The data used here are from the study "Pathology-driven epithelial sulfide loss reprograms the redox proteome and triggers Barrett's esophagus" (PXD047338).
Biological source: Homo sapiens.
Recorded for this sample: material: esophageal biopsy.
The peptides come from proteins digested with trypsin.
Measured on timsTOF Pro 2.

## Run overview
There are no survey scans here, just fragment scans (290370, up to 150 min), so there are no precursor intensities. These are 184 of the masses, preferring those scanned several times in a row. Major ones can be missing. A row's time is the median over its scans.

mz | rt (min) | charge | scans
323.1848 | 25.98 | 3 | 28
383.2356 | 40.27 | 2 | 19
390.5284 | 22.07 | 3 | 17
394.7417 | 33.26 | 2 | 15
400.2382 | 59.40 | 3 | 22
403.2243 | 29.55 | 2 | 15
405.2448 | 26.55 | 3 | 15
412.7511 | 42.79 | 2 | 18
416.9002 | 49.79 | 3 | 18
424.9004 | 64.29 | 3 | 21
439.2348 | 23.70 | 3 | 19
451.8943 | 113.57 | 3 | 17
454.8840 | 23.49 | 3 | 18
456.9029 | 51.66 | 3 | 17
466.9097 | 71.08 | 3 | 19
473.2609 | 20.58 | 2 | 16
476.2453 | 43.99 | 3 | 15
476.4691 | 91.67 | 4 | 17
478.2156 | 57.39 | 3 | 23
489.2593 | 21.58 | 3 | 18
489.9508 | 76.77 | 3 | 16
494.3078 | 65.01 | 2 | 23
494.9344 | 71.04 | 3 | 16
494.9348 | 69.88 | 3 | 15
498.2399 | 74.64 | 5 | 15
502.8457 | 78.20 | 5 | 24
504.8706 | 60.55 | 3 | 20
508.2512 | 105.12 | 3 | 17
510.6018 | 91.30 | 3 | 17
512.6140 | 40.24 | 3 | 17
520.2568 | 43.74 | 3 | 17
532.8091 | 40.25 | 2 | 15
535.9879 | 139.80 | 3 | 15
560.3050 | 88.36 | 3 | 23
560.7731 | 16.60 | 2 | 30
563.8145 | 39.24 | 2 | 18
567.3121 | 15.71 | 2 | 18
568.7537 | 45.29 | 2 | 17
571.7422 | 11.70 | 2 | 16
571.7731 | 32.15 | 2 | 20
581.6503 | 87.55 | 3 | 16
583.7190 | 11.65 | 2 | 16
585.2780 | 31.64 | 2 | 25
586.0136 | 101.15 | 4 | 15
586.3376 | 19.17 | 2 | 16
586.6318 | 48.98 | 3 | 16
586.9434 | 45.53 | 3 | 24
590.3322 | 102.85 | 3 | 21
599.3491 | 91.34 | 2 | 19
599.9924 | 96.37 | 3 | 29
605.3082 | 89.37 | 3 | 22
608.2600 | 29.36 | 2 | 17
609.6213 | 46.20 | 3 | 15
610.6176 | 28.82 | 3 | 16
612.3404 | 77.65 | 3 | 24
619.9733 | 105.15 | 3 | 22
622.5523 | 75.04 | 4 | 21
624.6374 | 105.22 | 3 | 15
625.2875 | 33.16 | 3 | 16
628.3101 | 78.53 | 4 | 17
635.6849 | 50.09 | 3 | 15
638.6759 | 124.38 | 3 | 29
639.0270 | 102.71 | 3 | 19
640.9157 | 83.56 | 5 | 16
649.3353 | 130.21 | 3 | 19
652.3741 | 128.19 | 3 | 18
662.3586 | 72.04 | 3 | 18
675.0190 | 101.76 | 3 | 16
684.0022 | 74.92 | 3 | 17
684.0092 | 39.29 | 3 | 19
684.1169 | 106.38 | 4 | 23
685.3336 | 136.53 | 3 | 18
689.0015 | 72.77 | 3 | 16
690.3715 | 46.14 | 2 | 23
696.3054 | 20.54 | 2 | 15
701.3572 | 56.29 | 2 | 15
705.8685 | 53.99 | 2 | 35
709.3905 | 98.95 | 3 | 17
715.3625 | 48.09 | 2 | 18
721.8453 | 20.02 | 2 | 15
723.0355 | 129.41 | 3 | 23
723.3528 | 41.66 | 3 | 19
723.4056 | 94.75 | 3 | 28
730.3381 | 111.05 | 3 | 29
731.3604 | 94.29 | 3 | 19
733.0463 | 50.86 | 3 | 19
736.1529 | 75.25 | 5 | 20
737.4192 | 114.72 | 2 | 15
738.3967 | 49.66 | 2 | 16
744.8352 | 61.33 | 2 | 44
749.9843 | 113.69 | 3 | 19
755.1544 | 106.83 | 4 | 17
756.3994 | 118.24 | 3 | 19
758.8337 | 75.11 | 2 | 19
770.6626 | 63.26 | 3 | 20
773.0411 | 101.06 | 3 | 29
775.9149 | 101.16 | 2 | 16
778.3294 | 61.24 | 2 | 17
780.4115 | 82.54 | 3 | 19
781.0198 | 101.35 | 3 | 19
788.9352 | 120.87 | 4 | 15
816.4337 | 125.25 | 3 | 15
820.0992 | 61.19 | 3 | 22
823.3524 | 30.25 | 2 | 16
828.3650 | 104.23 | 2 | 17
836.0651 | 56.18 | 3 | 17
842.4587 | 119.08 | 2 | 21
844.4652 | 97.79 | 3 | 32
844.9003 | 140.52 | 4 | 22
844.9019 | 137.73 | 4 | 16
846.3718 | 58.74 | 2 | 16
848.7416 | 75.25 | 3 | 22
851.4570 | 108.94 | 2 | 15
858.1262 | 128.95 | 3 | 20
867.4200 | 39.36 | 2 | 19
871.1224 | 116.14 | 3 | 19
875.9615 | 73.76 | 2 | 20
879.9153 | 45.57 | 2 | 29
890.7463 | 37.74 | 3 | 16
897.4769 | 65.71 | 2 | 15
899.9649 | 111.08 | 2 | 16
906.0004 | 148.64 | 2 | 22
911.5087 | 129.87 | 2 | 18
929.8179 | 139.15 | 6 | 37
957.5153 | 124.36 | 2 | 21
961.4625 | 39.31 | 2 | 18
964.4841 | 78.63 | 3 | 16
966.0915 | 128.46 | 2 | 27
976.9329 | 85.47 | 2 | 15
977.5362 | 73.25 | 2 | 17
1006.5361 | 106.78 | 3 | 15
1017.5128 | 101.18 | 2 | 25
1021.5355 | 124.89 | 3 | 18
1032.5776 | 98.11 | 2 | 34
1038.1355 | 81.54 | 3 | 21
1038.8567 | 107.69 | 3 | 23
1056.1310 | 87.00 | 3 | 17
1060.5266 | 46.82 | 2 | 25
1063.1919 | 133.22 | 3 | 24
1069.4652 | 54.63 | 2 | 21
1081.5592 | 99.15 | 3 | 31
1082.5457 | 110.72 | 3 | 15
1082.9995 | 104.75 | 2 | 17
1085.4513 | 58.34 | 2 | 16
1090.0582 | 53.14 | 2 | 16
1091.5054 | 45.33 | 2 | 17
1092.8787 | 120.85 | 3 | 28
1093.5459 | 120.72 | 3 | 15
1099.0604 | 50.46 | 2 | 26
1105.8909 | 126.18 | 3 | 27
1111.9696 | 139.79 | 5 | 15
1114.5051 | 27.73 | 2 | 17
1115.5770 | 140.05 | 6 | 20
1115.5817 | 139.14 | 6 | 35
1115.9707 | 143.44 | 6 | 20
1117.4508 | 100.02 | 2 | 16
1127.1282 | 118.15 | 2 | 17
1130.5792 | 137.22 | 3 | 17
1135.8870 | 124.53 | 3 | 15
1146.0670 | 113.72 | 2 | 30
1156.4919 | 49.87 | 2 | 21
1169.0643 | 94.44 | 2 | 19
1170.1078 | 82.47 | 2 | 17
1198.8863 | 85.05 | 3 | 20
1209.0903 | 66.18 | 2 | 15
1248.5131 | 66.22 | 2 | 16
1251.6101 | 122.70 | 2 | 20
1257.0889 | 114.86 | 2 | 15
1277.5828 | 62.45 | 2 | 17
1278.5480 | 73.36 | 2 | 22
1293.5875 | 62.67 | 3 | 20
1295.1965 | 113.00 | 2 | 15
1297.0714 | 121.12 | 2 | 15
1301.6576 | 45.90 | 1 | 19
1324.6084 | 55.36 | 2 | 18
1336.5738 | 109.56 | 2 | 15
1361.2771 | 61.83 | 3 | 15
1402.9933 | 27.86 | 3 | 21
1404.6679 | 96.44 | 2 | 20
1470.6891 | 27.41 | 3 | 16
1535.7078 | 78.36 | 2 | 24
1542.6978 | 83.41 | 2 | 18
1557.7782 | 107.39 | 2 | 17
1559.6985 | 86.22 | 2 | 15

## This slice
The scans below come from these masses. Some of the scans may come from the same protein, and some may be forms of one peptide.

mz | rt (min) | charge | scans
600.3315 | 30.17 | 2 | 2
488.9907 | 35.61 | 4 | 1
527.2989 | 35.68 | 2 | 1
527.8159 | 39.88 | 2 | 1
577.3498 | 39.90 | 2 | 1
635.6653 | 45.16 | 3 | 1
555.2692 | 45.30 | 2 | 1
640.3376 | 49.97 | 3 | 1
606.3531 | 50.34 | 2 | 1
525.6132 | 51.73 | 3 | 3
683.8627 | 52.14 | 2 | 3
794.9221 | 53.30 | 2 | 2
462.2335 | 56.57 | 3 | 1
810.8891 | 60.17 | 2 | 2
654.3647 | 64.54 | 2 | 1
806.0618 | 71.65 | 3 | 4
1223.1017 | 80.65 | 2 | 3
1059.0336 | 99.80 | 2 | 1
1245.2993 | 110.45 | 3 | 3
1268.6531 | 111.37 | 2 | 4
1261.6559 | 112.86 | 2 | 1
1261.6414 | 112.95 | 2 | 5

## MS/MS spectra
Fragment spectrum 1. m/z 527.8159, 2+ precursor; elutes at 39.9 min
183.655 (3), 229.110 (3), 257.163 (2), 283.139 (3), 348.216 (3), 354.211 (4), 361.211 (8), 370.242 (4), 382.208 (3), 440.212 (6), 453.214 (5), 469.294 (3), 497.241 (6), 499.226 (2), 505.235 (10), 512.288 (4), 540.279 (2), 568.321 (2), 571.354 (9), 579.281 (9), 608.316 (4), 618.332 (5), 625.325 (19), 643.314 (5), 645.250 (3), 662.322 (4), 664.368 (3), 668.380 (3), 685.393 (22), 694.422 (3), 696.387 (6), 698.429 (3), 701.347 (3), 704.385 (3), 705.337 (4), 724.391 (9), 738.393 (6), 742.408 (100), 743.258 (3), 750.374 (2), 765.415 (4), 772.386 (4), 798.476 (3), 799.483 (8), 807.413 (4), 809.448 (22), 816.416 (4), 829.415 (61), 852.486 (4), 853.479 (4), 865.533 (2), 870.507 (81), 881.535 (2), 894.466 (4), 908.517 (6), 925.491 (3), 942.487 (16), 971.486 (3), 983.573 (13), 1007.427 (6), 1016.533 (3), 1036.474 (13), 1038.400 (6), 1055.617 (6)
Peak identities:
283.139,GPQ internal
361.211,y3
370.242,b4
382.208,GPQV internal
440.212,PQVD internal
685.393,y6
694.422,b7
724.391,y7-H2O
742.408,y7
809.448,b8
852.486,y8-H2O
853.479,y8-NH3
870.507,y8
908.517,b9
983.573,y9
Potential peptides: {"ALKGPQVDVK": 0.99}

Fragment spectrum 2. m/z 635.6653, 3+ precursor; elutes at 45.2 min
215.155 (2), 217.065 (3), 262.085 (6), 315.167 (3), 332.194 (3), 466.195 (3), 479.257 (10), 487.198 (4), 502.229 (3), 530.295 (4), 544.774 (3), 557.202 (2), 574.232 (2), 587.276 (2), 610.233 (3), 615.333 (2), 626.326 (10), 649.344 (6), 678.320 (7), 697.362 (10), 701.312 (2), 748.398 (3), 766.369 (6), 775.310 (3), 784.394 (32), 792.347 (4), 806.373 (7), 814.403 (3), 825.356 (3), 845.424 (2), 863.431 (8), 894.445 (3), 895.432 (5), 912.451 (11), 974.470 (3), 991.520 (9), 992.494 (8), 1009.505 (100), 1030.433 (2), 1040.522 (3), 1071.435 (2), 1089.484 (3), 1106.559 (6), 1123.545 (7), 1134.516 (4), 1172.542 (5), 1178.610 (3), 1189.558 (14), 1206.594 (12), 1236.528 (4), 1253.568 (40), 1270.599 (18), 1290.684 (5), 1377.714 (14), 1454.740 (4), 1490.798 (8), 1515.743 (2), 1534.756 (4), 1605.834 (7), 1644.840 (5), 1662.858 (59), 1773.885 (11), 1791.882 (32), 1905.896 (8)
Peak identities:
315.167,ADK internal
530.295,y5-H2O
544.774,y10-H2O++
649.344,y6
845.424,y8-H2O
863.431,y8
991.520,y9
1106.559,y10
1290.684,y12
1377.714,y13
1490.798,y14
1605.834,y15
1644.840,y16-H2O
1662.858,y16
1773.885,y17-H2O
1791.882,y17
Potential peptides: {"LEGDLSLADKDVTAKDSK": 0.99}
Probably mixed in: M[Oxidation]NPQSAFFQGK (2+), giving b2 262.085, y4 479.257, b4 487.198, y5 626.326, y6 697.362, y7 784.394, y8 912.451, y9 1009.505, y10 1123.545

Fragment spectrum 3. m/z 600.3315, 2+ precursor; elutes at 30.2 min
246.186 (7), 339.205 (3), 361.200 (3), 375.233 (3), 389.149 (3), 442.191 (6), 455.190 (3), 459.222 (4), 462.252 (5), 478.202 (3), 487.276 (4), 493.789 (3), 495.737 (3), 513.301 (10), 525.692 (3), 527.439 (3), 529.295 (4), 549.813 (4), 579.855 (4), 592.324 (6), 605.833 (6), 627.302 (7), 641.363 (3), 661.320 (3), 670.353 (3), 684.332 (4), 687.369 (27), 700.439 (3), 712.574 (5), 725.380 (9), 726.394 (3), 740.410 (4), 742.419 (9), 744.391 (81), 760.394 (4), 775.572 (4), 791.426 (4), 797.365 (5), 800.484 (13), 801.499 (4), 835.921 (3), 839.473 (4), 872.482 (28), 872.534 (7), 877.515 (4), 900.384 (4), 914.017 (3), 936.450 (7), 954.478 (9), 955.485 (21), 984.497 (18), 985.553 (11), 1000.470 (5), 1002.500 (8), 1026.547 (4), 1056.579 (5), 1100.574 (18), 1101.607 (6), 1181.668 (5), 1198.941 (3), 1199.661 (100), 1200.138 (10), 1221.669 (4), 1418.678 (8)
Peak identities:
246.186,y2
361.200,b7-NH3++
442.191,PQTD internal
462.252,y4
513.301,b5
670.353,y6-NH3
687.369,y6
744.391,y7
839.473,b8
872.482,y8
954.478,b9
985.553,y9
1100.574,y10
1199.661,precursor
Potential peptides: {"VDLKGPQTDVK": 0.99}

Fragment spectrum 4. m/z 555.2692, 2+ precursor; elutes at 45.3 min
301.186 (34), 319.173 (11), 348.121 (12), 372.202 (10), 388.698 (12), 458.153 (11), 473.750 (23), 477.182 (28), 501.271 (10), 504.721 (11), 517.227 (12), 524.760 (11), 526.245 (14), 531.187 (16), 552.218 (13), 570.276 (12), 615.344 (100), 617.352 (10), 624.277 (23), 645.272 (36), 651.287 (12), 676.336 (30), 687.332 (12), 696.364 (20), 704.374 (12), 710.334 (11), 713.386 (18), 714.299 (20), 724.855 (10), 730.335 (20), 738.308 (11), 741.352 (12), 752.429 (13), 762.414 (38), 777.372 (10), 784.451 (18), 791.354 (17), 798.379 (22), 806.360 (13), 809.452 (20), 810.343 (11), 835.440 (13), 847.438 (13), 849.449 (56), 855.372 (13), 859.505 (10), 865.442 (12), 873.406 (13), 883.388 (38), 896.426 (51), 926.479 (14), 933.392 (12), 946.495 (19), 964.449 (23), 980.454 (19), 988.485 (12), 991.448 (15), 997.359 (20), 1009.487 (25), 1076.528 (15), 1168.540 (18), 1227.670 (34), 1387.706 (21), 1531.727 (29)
Peak identities:
301.186,y3
348.121,b3
473.750,y10++
477.182,b4-H2O
552.218,b5
615.344,y7
651.287,b6
738.308,b7
762.414,y8
849.449,y9
946.495,y10
Potential peptides: {"M[Dioxidation]PSFGVSAPGK": 0.90}

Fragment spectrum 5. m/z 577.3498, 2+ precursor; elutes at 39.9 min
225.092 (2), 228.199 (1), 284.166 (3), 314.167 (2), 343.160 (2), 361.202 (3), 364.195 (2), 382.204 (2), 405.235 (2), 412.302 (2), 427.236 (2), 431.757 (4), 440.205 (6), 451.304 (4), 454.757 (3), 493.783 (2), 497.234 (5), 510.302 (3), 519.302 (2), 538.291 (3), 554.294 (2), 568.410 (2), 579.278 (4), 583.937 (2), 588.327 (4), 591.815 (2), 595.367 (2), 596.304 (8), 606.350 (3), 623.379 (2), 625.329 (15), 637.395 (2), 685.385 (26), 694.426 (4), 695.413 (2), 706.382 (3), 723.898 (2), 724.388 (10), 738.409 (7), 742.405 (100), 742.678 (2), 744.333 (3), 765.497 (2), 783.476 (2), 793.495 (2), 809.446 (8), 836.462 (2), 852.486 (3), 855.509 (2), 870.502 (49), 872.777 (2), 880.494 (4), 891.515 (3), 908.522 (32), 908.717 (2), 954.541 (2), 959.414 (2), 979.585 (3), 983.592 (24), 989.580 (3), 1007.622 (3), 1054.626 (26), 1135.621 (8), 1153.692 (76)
Compared with scan 1, the neutral mass is about 99.07 Da heavier. Shared peaks include scan 1's y3, y6, y7, y8 and y9. Moved by the same mass: that scan's b7 to 793.495 (b8 here), b8 to 908.522 (b9 here).
Peak identities:
343.160,QVD internal
361.202,y3
427.236,y8-NH3++
451.304,b5-H2O
454.757,b9++
519.302,y10-NH3++
588.327,y5
685.385,y6
694.426,b7
724.388,y7-H2O
742.405,y7
765.497,a8
793.495,b8
852.486,y8-H2O
870.502,y8
908.522,b9
983.592,y9
989.580,b10-H2O
1054.626,y10
1153.692,precursor
Potential peptides: {"VALKGPQVDVK": 0.99}

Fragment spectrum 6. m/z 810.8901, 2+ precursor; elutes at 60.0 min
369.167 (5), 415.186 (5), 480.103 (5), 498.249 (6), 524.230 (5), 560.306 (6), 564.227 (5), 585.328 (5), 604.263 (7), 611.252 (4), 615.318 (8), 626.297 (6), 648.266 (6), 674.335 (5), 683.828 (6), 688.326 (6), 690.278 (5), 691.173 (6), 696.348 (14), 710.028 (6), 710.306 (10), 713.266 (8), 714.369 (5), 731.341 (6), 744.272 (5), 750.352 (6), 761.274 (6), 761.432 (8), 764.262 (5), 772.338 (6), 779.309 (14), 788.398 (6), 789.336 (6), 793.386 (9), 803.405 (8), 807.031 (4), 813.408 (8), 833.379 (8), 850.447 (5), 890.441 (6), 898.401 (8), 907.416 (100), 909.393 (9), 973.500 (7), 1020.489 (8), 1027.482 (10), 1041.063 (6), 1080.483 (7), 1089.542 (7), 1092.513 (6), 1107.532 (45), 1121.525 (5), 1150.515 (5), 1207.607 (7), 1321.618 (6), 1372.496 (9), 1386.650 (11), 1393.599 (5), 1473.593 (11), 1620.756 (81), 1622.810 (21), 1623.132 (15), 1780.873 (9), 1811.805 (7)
Peak identities:
415.186,b4
560.306,y5
688.326,y13-NH3++
696.348,b7-H2O
714.369,b7
907.416,y8
1020.489,y9
1089.542,y10-H2O
1107.532,y10
1321.618,y12
Potential peptides: {"VEADVSLPSM[Dioxidation]QGDLK": 0.40, "another sequence or form": 0.60}

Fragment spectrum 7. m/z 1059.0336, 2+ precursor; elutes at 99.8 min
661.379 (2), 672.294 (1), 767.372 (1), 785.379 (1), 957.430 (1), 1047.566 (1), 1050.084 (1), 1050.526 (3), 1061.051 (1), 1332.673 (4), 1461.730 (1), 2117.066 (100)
Peak identities:
661.379,y6
767.372,b7-H2O
785.379,b7
957.430,b9
1047.566,y10
1050.526,precursor-NH3++
1461.730,y14
2117.066,precursor
Potential peptides: {"LDGAWLEGDLSLADKDVTAK": 0.90}

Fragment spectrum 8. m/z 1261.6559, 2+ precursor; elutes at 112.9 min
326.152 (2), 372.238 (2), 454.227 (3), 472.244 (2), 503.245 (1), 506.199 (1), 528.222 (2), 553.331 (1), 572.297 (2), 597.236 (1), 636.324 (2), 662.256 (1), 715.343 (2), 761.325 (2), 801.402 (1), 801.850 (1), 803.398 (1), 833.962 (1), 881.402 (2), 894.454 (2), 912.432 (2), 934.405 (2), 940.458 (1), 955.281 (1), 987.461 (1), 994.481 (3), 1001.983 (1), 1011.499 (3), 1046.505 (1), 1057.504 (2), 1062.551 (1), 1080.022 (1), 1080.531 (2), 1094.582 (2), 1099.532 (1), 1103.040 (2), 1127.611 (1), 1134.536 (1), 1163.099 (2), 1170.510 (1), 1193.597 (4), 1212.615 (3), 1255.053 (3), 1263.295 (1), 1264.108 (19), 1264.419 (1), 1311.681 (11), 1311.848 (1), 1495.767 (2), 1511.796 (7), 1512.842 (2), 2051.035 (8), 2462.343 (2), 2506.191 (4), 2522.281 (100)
Peak identities: none
Potential peptides: no peptide assigned

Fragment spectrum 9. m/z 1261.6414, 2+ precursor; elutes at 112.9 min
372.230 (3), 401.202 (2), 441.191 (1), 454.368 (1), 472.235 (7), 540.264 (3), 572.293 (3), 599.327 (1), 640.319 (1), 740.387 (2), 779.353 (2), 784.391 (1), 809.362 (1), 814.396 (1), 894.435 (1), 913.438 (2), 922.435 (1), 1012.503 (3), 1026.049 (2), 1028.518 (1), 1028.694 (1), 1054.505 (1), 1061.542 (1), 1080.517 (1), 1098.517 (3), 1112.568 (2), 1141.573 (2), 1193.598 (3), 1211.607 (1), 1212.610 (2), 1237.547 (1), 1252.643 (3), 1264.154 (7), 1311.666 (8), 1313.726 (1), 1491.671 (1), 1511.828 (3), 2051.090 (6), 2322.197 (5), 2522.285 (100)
Peak identities:
372.230,y4
401.202,b4
472.235,b5
540.264,PDVEV internal
572.293,y6
894.435,b9-H2O
1026.049,y20++
1028.518,y10
1061.542,y21++
1080.517,b11-H2O
1098.517,b11
1193.598,b12-H2O
1211.607,b12
1212.610,b12 isotope
1252.643,precursor-H2O++
1311.666,y13
2051.090,y20
2322.197,y23
2522.285,precursor
Potential peptides: {"AEVTAPDVEVSLPSVE[Methyl]VDVEAPGAK": 0.20, "AEVTAPDVEVSLPSVEVD[Methyl]VEAPGAK": 0.15, "another sequence or form": 0.65}
The doubt is over which residue is modified.

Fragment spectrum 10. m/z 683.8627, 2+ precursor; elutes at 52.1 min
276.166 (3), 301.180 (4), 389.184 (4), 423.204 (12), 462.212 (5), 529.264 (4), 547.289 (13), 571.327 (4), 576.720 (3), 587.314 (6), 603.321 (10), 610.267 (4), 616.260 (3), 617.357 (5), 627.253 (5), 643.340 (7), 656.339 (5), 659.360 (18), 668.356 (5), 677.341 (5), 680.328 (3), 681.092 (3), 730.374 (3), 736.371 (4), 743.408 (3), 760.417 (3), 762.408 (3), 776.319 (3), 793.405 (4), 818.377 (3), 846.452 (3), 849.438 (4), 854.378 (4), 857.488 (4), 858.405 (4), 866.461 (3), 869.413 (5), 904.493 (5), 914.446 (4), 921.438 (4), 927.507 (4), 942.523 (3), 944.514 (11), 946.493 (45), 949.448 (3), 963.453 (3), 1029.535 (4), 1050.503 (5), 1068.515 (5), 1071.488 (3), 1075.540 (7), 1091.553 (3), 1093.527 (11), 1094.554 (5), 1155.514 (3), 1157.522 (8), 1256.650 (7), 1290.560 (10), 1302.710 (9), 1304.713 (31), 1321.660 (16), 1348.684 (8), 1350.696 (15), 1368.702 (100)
Peak identities:
276.166,b2
423.204,b3
587.314,y7
762.408,b6-H2O
944.514,y10
1091.553,y11
Potential peptides: {"FKM[Oxidation]PLFGASAPGK": 0.90}

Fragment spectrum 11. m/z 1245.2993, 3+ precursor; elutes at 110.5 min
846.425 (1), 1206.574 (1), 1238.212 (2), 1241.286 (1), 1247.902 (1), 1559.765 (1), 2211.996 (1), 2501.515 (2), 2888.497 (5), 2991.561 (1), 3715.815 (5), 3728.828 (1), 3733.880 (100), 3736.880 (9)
Peak identities:
846.425,b8
2888.497,y28
3733.880,precursor
Potential peptides: {"TTDLSVQTPSADLEVQDGQVDVKLPEGPLPEGASLK": 0.60, "another sequence or form": 0.40}

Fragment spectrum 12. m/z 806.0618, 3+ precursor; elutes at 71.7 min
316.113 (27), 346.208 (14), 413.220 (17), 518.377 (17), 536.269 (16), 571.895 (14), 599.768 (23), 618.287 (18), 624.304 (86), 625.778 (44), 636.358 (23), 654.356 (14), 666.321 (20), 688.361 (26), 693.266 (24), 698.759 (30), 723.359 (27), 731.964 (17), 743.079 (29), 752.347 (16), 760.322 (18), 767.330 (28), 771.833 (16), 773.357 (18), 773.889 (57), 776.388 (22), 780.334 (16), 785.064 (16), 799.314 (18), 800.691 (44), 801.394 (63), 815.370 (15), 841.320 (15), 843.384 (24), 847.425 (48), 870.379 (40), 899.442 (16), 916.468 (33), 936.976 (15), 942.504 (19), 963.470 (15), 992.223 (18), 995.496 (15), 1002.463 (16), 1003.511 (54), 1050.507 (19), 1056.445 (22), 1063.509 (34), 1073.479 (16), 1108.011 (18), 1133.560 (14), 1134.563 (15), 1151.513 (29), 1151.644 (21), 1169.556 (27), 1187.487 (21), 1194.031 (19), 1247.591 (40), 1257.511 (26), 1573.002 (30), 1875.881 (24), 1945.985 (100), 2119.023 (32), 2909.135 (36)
Peak identities:
346.208,y3
624.304,y11++
688.361,y6
773.889,y14++
870.379,b9
899.442,y8-NH3
916.468,y8
1050.507,y20-NH3++
1063.509,y9
1169.556,b12
1247.591,y11
Potential peptides: {"AEVTAPDGEVSLPSM[Oxidation]EVDVQAQK": 0.90}

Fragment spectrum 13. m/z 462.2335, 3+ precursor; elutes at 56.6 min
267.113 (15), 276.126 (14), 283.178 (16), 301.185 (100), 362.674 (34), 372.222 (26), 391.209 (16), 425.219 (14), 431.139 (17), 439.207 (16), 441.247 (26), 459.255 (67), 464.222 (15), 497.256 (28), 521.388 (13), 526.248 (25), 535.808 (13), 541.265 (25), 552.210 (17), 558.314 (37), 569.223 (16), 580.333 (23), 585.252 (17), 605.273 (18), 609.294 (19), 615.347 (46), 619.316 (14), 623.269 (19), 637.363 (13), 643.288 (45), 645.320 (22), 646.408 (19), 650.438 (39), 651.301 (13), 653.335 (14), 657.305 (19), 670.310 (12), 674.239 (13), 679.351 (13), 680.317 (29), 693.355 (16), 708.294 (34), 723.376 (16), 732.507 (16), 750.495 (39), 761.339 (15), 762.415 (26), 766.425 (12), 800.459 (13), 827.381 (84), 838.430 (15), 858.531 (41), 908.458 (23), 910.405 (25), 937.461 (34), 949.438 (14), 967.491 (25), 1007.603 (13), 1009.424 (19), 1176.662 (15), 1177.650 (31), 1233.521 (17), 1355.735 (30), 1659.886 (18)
Against scan 4, the neutral mass is about 275.15 Da heavier. Shared peaks include scan 4's y3, y7 and y8. Moved by the same mass: scan 4's b5 to 827.381 (b7 here).
Peak identities:
283.178,y3-H2O
301.185,y3
372.222,y4
425.219,y9++
439.207,b3
441.247,y5-H2O
459.255,y5
558.314,y6
605.273,b5-H2O
615.347,y7
619.316,y12++
762.415,y8
827.381,b7
Potential peptides: {"FKM[Dioxidation]PSFGVSAPGK": 0.90}

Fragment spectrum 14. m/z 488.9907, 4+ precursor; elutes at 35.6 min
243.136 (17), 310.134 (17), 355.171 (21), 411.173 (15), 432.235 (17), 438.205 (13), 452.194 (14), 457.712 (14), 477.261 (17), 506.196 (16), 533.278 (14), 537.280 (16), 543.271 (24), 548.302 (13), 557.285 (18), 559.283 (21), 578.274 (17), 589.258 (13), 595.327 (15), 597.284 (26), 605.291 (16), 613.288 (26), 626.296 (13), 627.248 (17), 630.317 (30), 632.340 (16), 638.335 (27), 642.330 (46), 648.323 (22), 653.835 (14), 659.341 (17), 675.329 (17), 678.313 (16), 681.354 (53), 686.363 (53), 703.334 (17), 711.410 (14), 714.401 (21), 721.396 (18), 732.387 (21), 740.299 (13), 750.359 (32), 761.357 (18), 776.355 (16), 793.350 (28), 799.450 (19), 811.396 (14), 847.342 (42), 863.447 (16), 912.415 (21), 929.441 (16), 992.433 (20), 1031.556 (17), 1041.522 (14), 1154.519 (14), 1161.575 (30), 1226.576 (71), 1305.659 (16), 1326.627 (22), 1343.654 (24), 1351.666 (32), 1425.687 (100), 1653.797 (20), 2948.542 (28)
Peak identities:
243.136,b2
477.261,y4
548.302,y5
597.284,b6-H2O
613.288,y11++
703.334,b13++
732.387,y7-CH4SO
1154.519,y10
1161.575,y11-CH4SO
1425.687,y13
1653.797,y15
Potential peptides: {"LEGDLSLADKDM[Oxidation]TAKDSK": 0.90}

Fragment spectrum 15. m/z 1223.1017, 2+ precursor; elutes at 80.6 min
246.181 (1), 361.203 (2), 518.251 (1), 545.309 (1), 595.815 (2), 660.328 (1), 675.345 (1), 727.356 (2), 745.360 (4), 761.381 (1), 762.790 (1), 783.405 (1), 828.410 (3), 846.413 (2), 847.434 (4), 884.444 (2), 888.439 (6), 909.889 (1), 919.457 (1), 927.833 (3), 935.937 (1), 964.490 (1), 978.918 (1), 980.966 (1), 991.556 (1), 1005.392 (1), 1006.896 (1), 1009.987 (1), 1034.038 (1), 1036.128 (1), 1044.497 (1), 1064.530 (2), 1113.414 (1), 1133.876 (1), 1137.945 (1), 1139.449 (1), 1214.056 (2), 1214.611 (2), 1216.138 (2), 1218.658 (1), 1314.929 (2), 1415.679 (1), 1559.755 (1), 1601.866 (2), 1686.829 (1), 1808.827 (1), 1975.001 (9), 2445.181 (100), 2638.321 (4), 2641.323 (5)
Peak identities:
246.181,y2
361.203,y3
518.251,b5
727.356,b7-H2O
745.360,b7
828.410,b8-H2O
846.413,b8
888.439,y8
964.490,y18++
1064.530,y20++
1214.611,precursor-NH3++
1415.679,y13
2445.181,precursor
Potential peptides: {"TTDLSVQTPSADLEVQDGQVDVK": 0.90}

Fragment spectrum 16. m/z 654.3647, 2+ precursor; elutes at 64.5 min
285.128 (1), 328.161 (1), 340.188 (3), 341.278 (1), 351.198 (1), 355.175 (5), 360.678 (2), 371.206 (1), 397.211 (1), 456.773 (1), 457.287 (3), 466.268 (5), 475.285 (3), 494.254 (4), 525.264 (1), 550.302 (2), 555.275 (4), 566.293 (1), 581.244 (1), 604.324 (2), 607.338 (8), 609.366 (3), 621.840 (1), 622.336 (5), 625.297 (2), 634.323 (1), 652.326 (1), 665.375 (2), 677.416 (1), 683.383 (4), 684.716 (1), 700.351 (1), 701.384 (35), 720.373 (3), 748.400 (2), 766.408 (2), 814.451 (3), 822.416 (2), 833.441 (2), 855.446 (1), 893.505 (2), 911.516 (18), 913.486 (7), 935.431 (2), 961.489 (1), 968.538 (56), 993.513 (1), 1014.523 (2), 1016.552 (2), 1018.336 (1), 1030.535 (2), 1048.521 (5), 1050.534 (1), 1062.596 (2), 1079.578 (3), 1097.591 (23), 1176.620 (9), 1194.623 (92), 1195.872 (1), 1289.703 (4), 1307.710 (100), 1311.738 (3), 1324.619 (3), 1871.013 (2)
Peak identities:
340.188,b3
351.198,y7++
397.211,b4
475.285,y5
494.254,b5
555.275,PEGASL internal
604.324,y6
607.338,b6
683.383,y7-H2O
701.384,y7
814.451,y8
833.441,b8
893.505,y9-H2O
911.516,y9
961.489,b10
968.538,y10
1030.535,b11-H2O
1048.521,b11
1079.578,y11-H2O
1097.591,y11
1176.620,y12-H2O
1194.623,y12
1307.710,precursor
Potential peptides: {"LPEGPLPEGASLK": 0.99}

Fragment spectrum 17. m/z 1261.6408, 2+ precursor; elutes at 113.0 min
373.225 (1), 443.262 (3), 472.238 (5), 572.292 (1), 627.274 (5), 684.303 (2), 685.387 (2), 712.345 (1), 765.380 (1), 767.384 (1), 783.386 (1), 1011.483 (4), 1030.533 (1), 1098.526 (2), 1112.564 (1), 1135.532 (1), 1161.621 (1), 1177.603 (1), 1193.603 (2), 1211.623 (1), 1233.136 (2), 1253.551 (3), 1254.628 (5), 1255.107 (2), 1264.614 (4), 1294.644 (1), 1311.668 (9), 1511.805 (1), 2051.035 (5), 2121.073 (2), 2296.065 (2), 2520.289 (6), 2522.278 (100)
Peak identities:
443.262,y5
472.238,b5
685.387,y7
765.380,b8-H2O
783.386,b8
1011.483,b10
1098.526,b11
1161.621,y23++
1193.603,b12-H2O
1211.623,b12
1294.644,y13-NH3
1311.668,y13
1511.805,y15
2051.035,y20
2522.278,precursor
Potential peptides: {"AEVTAPDVEVSLPSVEVDVE[Methyl]APGAK": 0.30, "another sequence or form": 0.70}

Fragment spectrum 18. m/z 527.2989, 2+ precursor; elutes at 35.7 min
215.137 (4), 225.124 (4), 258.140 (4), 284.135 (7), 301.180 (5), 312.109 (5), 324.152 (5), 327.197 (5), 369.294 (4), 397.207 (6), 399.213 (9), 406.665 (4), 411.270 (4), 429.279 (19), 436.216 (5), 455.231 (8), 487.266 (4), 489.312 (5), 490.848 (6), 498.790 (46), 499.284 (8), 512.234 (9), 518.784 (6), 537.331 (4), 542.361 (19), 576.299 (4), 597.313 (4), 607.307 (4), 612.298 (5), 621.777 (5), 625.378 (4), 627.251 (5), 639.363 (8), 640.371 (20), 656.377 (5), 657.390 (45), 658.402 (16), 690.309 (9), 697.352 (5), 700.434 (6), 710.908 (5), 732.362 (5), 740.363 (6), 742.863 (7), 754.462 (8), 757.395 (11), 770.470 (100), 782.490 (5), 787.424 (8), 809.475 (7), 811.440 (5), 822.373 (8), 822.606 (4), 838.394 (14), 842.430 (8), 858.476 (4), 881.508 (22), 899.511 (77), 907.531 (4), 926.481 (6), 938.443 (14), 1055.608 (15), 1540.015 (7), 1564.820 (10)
Peak identities:
301.180,y3
397.207,b4
411.270,y4-H2O
429.279,y4
498.790,y9++
512.234,b5
518.784,precursor-NH3++
542.361,y5
607.307,b6-H2O
640.371,y6-NH3
657.390,y6
770.470,y7
881.508,y8-H2O
899.511,y8
Potential peptides: {"GPEIDIKGPK": 0.99}

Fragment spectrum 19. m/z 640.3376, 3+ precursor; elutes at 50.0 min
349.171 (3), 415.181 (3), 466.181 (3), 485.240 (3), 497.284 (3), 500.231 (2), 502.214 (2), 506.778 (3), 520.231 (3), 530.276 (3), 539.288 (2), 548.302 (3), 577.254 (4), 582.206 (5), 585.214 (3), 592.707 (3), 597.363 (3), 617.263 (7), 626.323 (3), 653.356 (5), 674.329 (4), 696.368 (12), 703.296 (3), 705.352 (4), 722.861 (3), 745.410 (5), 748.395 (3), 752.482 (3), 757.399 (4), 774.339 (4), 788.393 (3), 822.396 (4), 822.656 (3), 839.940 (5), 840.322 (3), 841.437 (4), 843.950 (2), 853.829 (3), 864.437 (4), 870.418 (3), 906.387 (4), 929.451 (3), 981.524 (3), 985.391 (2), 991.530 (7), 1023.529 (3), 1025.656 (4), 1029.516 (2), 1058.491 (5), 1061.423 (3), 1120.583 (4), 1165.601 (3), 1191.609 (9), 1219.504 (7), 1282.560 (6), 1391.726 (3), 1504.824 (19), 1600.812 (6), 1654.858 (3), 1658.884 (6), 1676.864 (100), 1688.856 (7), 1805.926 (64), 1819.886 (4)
Peak identities: none
Potential peptides: no confident match

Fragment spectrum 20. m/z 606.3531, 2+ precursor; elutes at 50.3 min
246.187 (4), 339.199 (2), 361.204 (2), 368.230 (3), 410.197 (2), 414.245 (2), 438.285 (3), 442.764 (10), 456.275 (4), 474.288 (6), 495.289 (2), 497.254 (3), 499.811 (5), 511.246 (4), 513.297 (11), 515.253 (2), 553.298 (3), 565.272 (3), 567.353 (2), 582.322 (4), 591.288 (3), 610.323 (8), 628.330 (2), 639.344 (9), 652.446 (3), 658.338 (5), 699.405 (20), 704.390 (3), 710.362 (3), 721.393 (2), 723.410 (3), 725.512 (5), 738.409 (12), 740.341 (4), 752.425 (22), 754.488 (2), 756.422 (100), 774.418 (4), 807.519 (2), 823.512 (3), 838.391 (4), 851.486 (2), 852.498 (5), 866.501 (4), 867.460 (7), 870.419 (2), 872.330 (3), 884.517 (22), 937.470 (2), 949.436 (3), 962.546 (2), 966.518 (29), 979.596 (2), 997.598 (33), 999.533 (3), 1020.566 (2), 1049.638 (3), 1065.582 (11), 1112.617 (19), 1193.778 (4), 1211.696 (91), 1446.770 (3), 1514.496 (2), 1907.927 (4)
Peak identities:
339.199,PQI internal
361.204,y3
442.764,y8++
456.275,b4
474.288,y4
495.289,b5-H2O
513.297,b5
699.405,y6
721.393,b7-NH3
738.409,b7
756.422,y7
851.486,b8
866.501,y8-H2O
884.517,y8
966.518,b9
979.596,y9-H2O
997.598,y9
1065.582,b10
1112.617,y10
1211.696,precursor
Potential peptides: {"VDLKGPQIDVK": 0.99}

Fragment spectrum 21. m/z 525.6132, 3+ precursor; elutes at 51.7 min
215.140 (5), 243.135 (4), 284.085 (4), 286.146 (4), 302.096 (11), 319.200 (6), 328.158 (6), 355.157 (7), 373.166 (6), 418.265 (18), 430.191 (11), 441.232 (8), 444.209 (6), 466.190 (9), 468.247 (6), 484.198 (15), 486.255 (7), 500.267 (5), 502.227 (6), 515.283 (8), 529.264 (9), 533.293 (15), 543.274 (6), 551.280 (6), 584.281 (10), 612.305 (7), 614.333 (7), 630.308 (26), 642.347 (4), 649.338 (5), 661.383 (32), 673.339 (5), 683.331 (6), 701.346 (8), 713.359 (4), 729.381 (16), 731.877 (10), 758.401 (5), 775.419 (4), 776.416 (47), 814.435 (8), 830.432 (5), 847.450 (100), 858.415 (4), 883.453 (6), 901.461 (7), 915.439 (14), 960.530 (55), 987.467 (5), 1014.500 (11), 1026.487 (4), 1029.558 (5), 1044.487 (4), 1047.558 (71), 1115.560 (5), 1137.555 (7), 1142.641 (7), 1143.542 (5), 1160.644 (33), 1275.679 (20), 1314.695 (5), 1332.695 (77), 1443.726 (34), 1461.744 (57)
Compared with scan 2, the neutral mass is about 330.16 Da lighter. Moved by the same mass: that scan's y10 to 776.416 (y7 here), y12 to 960.530 (y9 here), y13 to 1047.558 (y10 here), y14 to 1160.644 (y11 here), y15 to 1275.679 (y12 here).
Peak identities:
215.140,a2
243.135,b2
284.085,EGD-H2O internal
302.096,EGD internal
319.200,y3
418.265,y4
430.191,ADKD internal
515.283,y5-H2O
533.293,y5
661.383,y6
758.401,y7-H2O
776.416,y7
830.432,y8-NH3
847.450,y8
960.530,y9
1029.558,y10-H2O
1047.558,y10
1142.641,y11-H2O
1160.644,y11
1275.679,y12
1314.695,y13-H2O
1332.695,y13
1443.726,y14-H2O
1461.744,y14
Potential peptides: {"LEGDLSLADKDVTAK": 0.99}

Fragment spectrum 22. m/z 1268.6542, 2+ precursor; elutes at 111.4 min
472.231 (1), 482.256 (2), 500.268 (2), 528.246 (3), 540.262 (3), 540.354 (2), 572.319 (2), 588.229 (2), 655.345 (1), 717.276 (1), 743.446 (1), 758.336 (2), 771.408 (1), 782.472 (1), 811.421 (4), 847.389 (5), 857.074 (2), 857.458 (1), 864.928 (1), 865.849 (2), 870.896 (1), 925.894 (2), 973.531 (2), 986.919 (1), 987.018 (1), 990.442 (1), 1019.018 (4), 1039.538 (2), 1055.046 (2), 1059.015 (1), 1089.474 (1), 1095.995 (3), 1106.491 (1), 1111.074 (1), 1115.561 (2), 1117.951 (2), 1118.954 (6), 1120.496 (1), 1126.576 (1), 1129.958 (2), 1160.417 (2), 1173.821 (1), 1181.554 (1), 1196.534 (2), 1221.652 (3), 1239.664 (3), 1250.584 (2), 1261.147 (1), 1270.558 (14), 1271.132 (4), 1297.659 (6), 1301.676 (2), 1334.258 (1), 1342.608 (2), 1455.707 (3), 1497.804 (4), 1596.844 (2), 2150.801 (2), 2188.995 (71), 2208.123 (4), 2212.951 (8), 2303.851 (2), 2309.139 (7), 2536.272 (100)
Peak identities:
482.256,b5-H2O
500.268,b5
811.421,b8
1019.018,y20++
1039.538,b10
1126.576,b11
1221.652,b12-H2O
1239.664,b12
1297.659,y13
1497.804,y15
1596.844,y16
Potential peptides: {"VEVTAPDVEVSLPSVEVDVEAPGAK": 0.90}

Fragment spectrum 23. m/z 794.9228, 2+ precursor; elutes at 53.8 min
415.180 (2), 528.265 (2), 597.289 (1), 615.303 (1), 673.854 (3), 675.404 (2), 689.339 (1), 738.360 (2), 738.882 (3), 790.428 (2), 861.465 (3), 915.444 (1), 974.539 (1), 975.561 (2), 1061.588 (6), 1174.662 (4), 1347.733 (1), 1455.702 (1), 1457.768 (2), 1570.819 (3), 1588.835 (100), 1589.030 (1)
Peak identities:
415.180,b4
528.265,b5
597.289,b6-H2O
615.303,b6
673.854,y13++
675.404,y6
790.428,y7
861.465,y8
974.539,y9
1061.588,y10
1174.662,y11
1457.768,y14-H2O
1588.835,precursor
Potential peptides: {"LEGDLSLADKEVTAK": 0.95}

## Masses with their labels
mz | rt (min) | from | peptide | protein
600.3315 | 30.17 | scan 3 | VDLKGPQTDVK | AHNAK2
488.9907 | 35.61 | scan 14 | LEGDLSLADKDM[Oxidation]TAKDSK | AHNAK2
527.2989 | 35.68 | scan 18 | GPEIDIKGPK | AHNAK2
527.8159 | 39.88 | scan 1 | ALKGPQVDVK | AHNAK2
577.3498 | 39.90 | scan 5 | VALKGPQVDVK | AHNAK2
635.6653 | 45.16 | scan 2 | LEGDLSLADKDVTAKDSK | AHNAK2
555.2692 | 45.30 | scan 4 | M[Dioxidation]PSFGVSAPGK | AHNAK2
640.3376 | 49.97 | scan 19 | not assigned | -
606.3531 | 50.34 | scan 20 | VDLKGPQIDVK | AHNAK2
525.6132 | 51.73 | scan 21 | LEGDLSLADKDVTAK | AHNAK2
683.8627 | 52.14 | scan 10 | FKM[Oxidation]PLFGASAPGK | AHNAK2
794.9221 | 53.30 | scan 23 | LEGDLSLADKEVTAK | AHNAK2
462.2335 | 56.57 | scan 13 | FKM[Dioxidation]PSFGVSAPGK | AHNAK2
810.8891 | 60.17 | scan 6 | VEADVSLPSM[Dioxidation]QGDLK (only a guess) | AHNAK2, if the peptide is right
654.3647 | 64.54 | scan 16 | LPEGPLPEGASLK | AHNAK2
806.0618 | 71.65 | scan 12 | AEVTAPDGEVSLPSM[Oxidation]EVDVQAQK | AHNAK2
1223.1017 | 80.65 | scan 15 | TTDLSVQTPSADLEVQDGQVDVK | AHNAK2
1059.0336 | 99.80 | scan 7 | LDGAWLEGDLSLADKDVTAK | AHNAK2
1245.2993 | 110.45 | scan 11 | TTDLSVQTPSADLEVQDGQVDVKLPEGPLPEGASLK (uncertain) | AHNAK2, if the peptide is right
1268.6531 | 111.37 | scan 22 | VEVTAPDVEVSLPSVEVDVEAPGAK | AHNAK2
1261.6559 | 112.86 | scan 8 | not assigned | -
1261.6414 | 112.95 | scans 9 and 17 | AEVTAPDVEVSLPSVEVDVE[Methyl]APGAK (only a guess) | AHNAK2, if the peptide is right

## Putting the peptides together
- Scans 1, 2, 3, 4, 5, 7, 10, 12, 13, 14, 15, 16, 18, 20, 21, 22 and 23: 17 peptides of Protein AHNAK2 (AHNAK2, Q8IVF2). These scans cover residues 680-692, 720-755, 815-829, 838-850, 929-939, 950-972, 975-997, 1094-1104, 1428-1437, 1445-1469, 1919-1929 and 1970-1987 of its 5795 residues. Scans 6, 9, 11 and 17 may belong here too.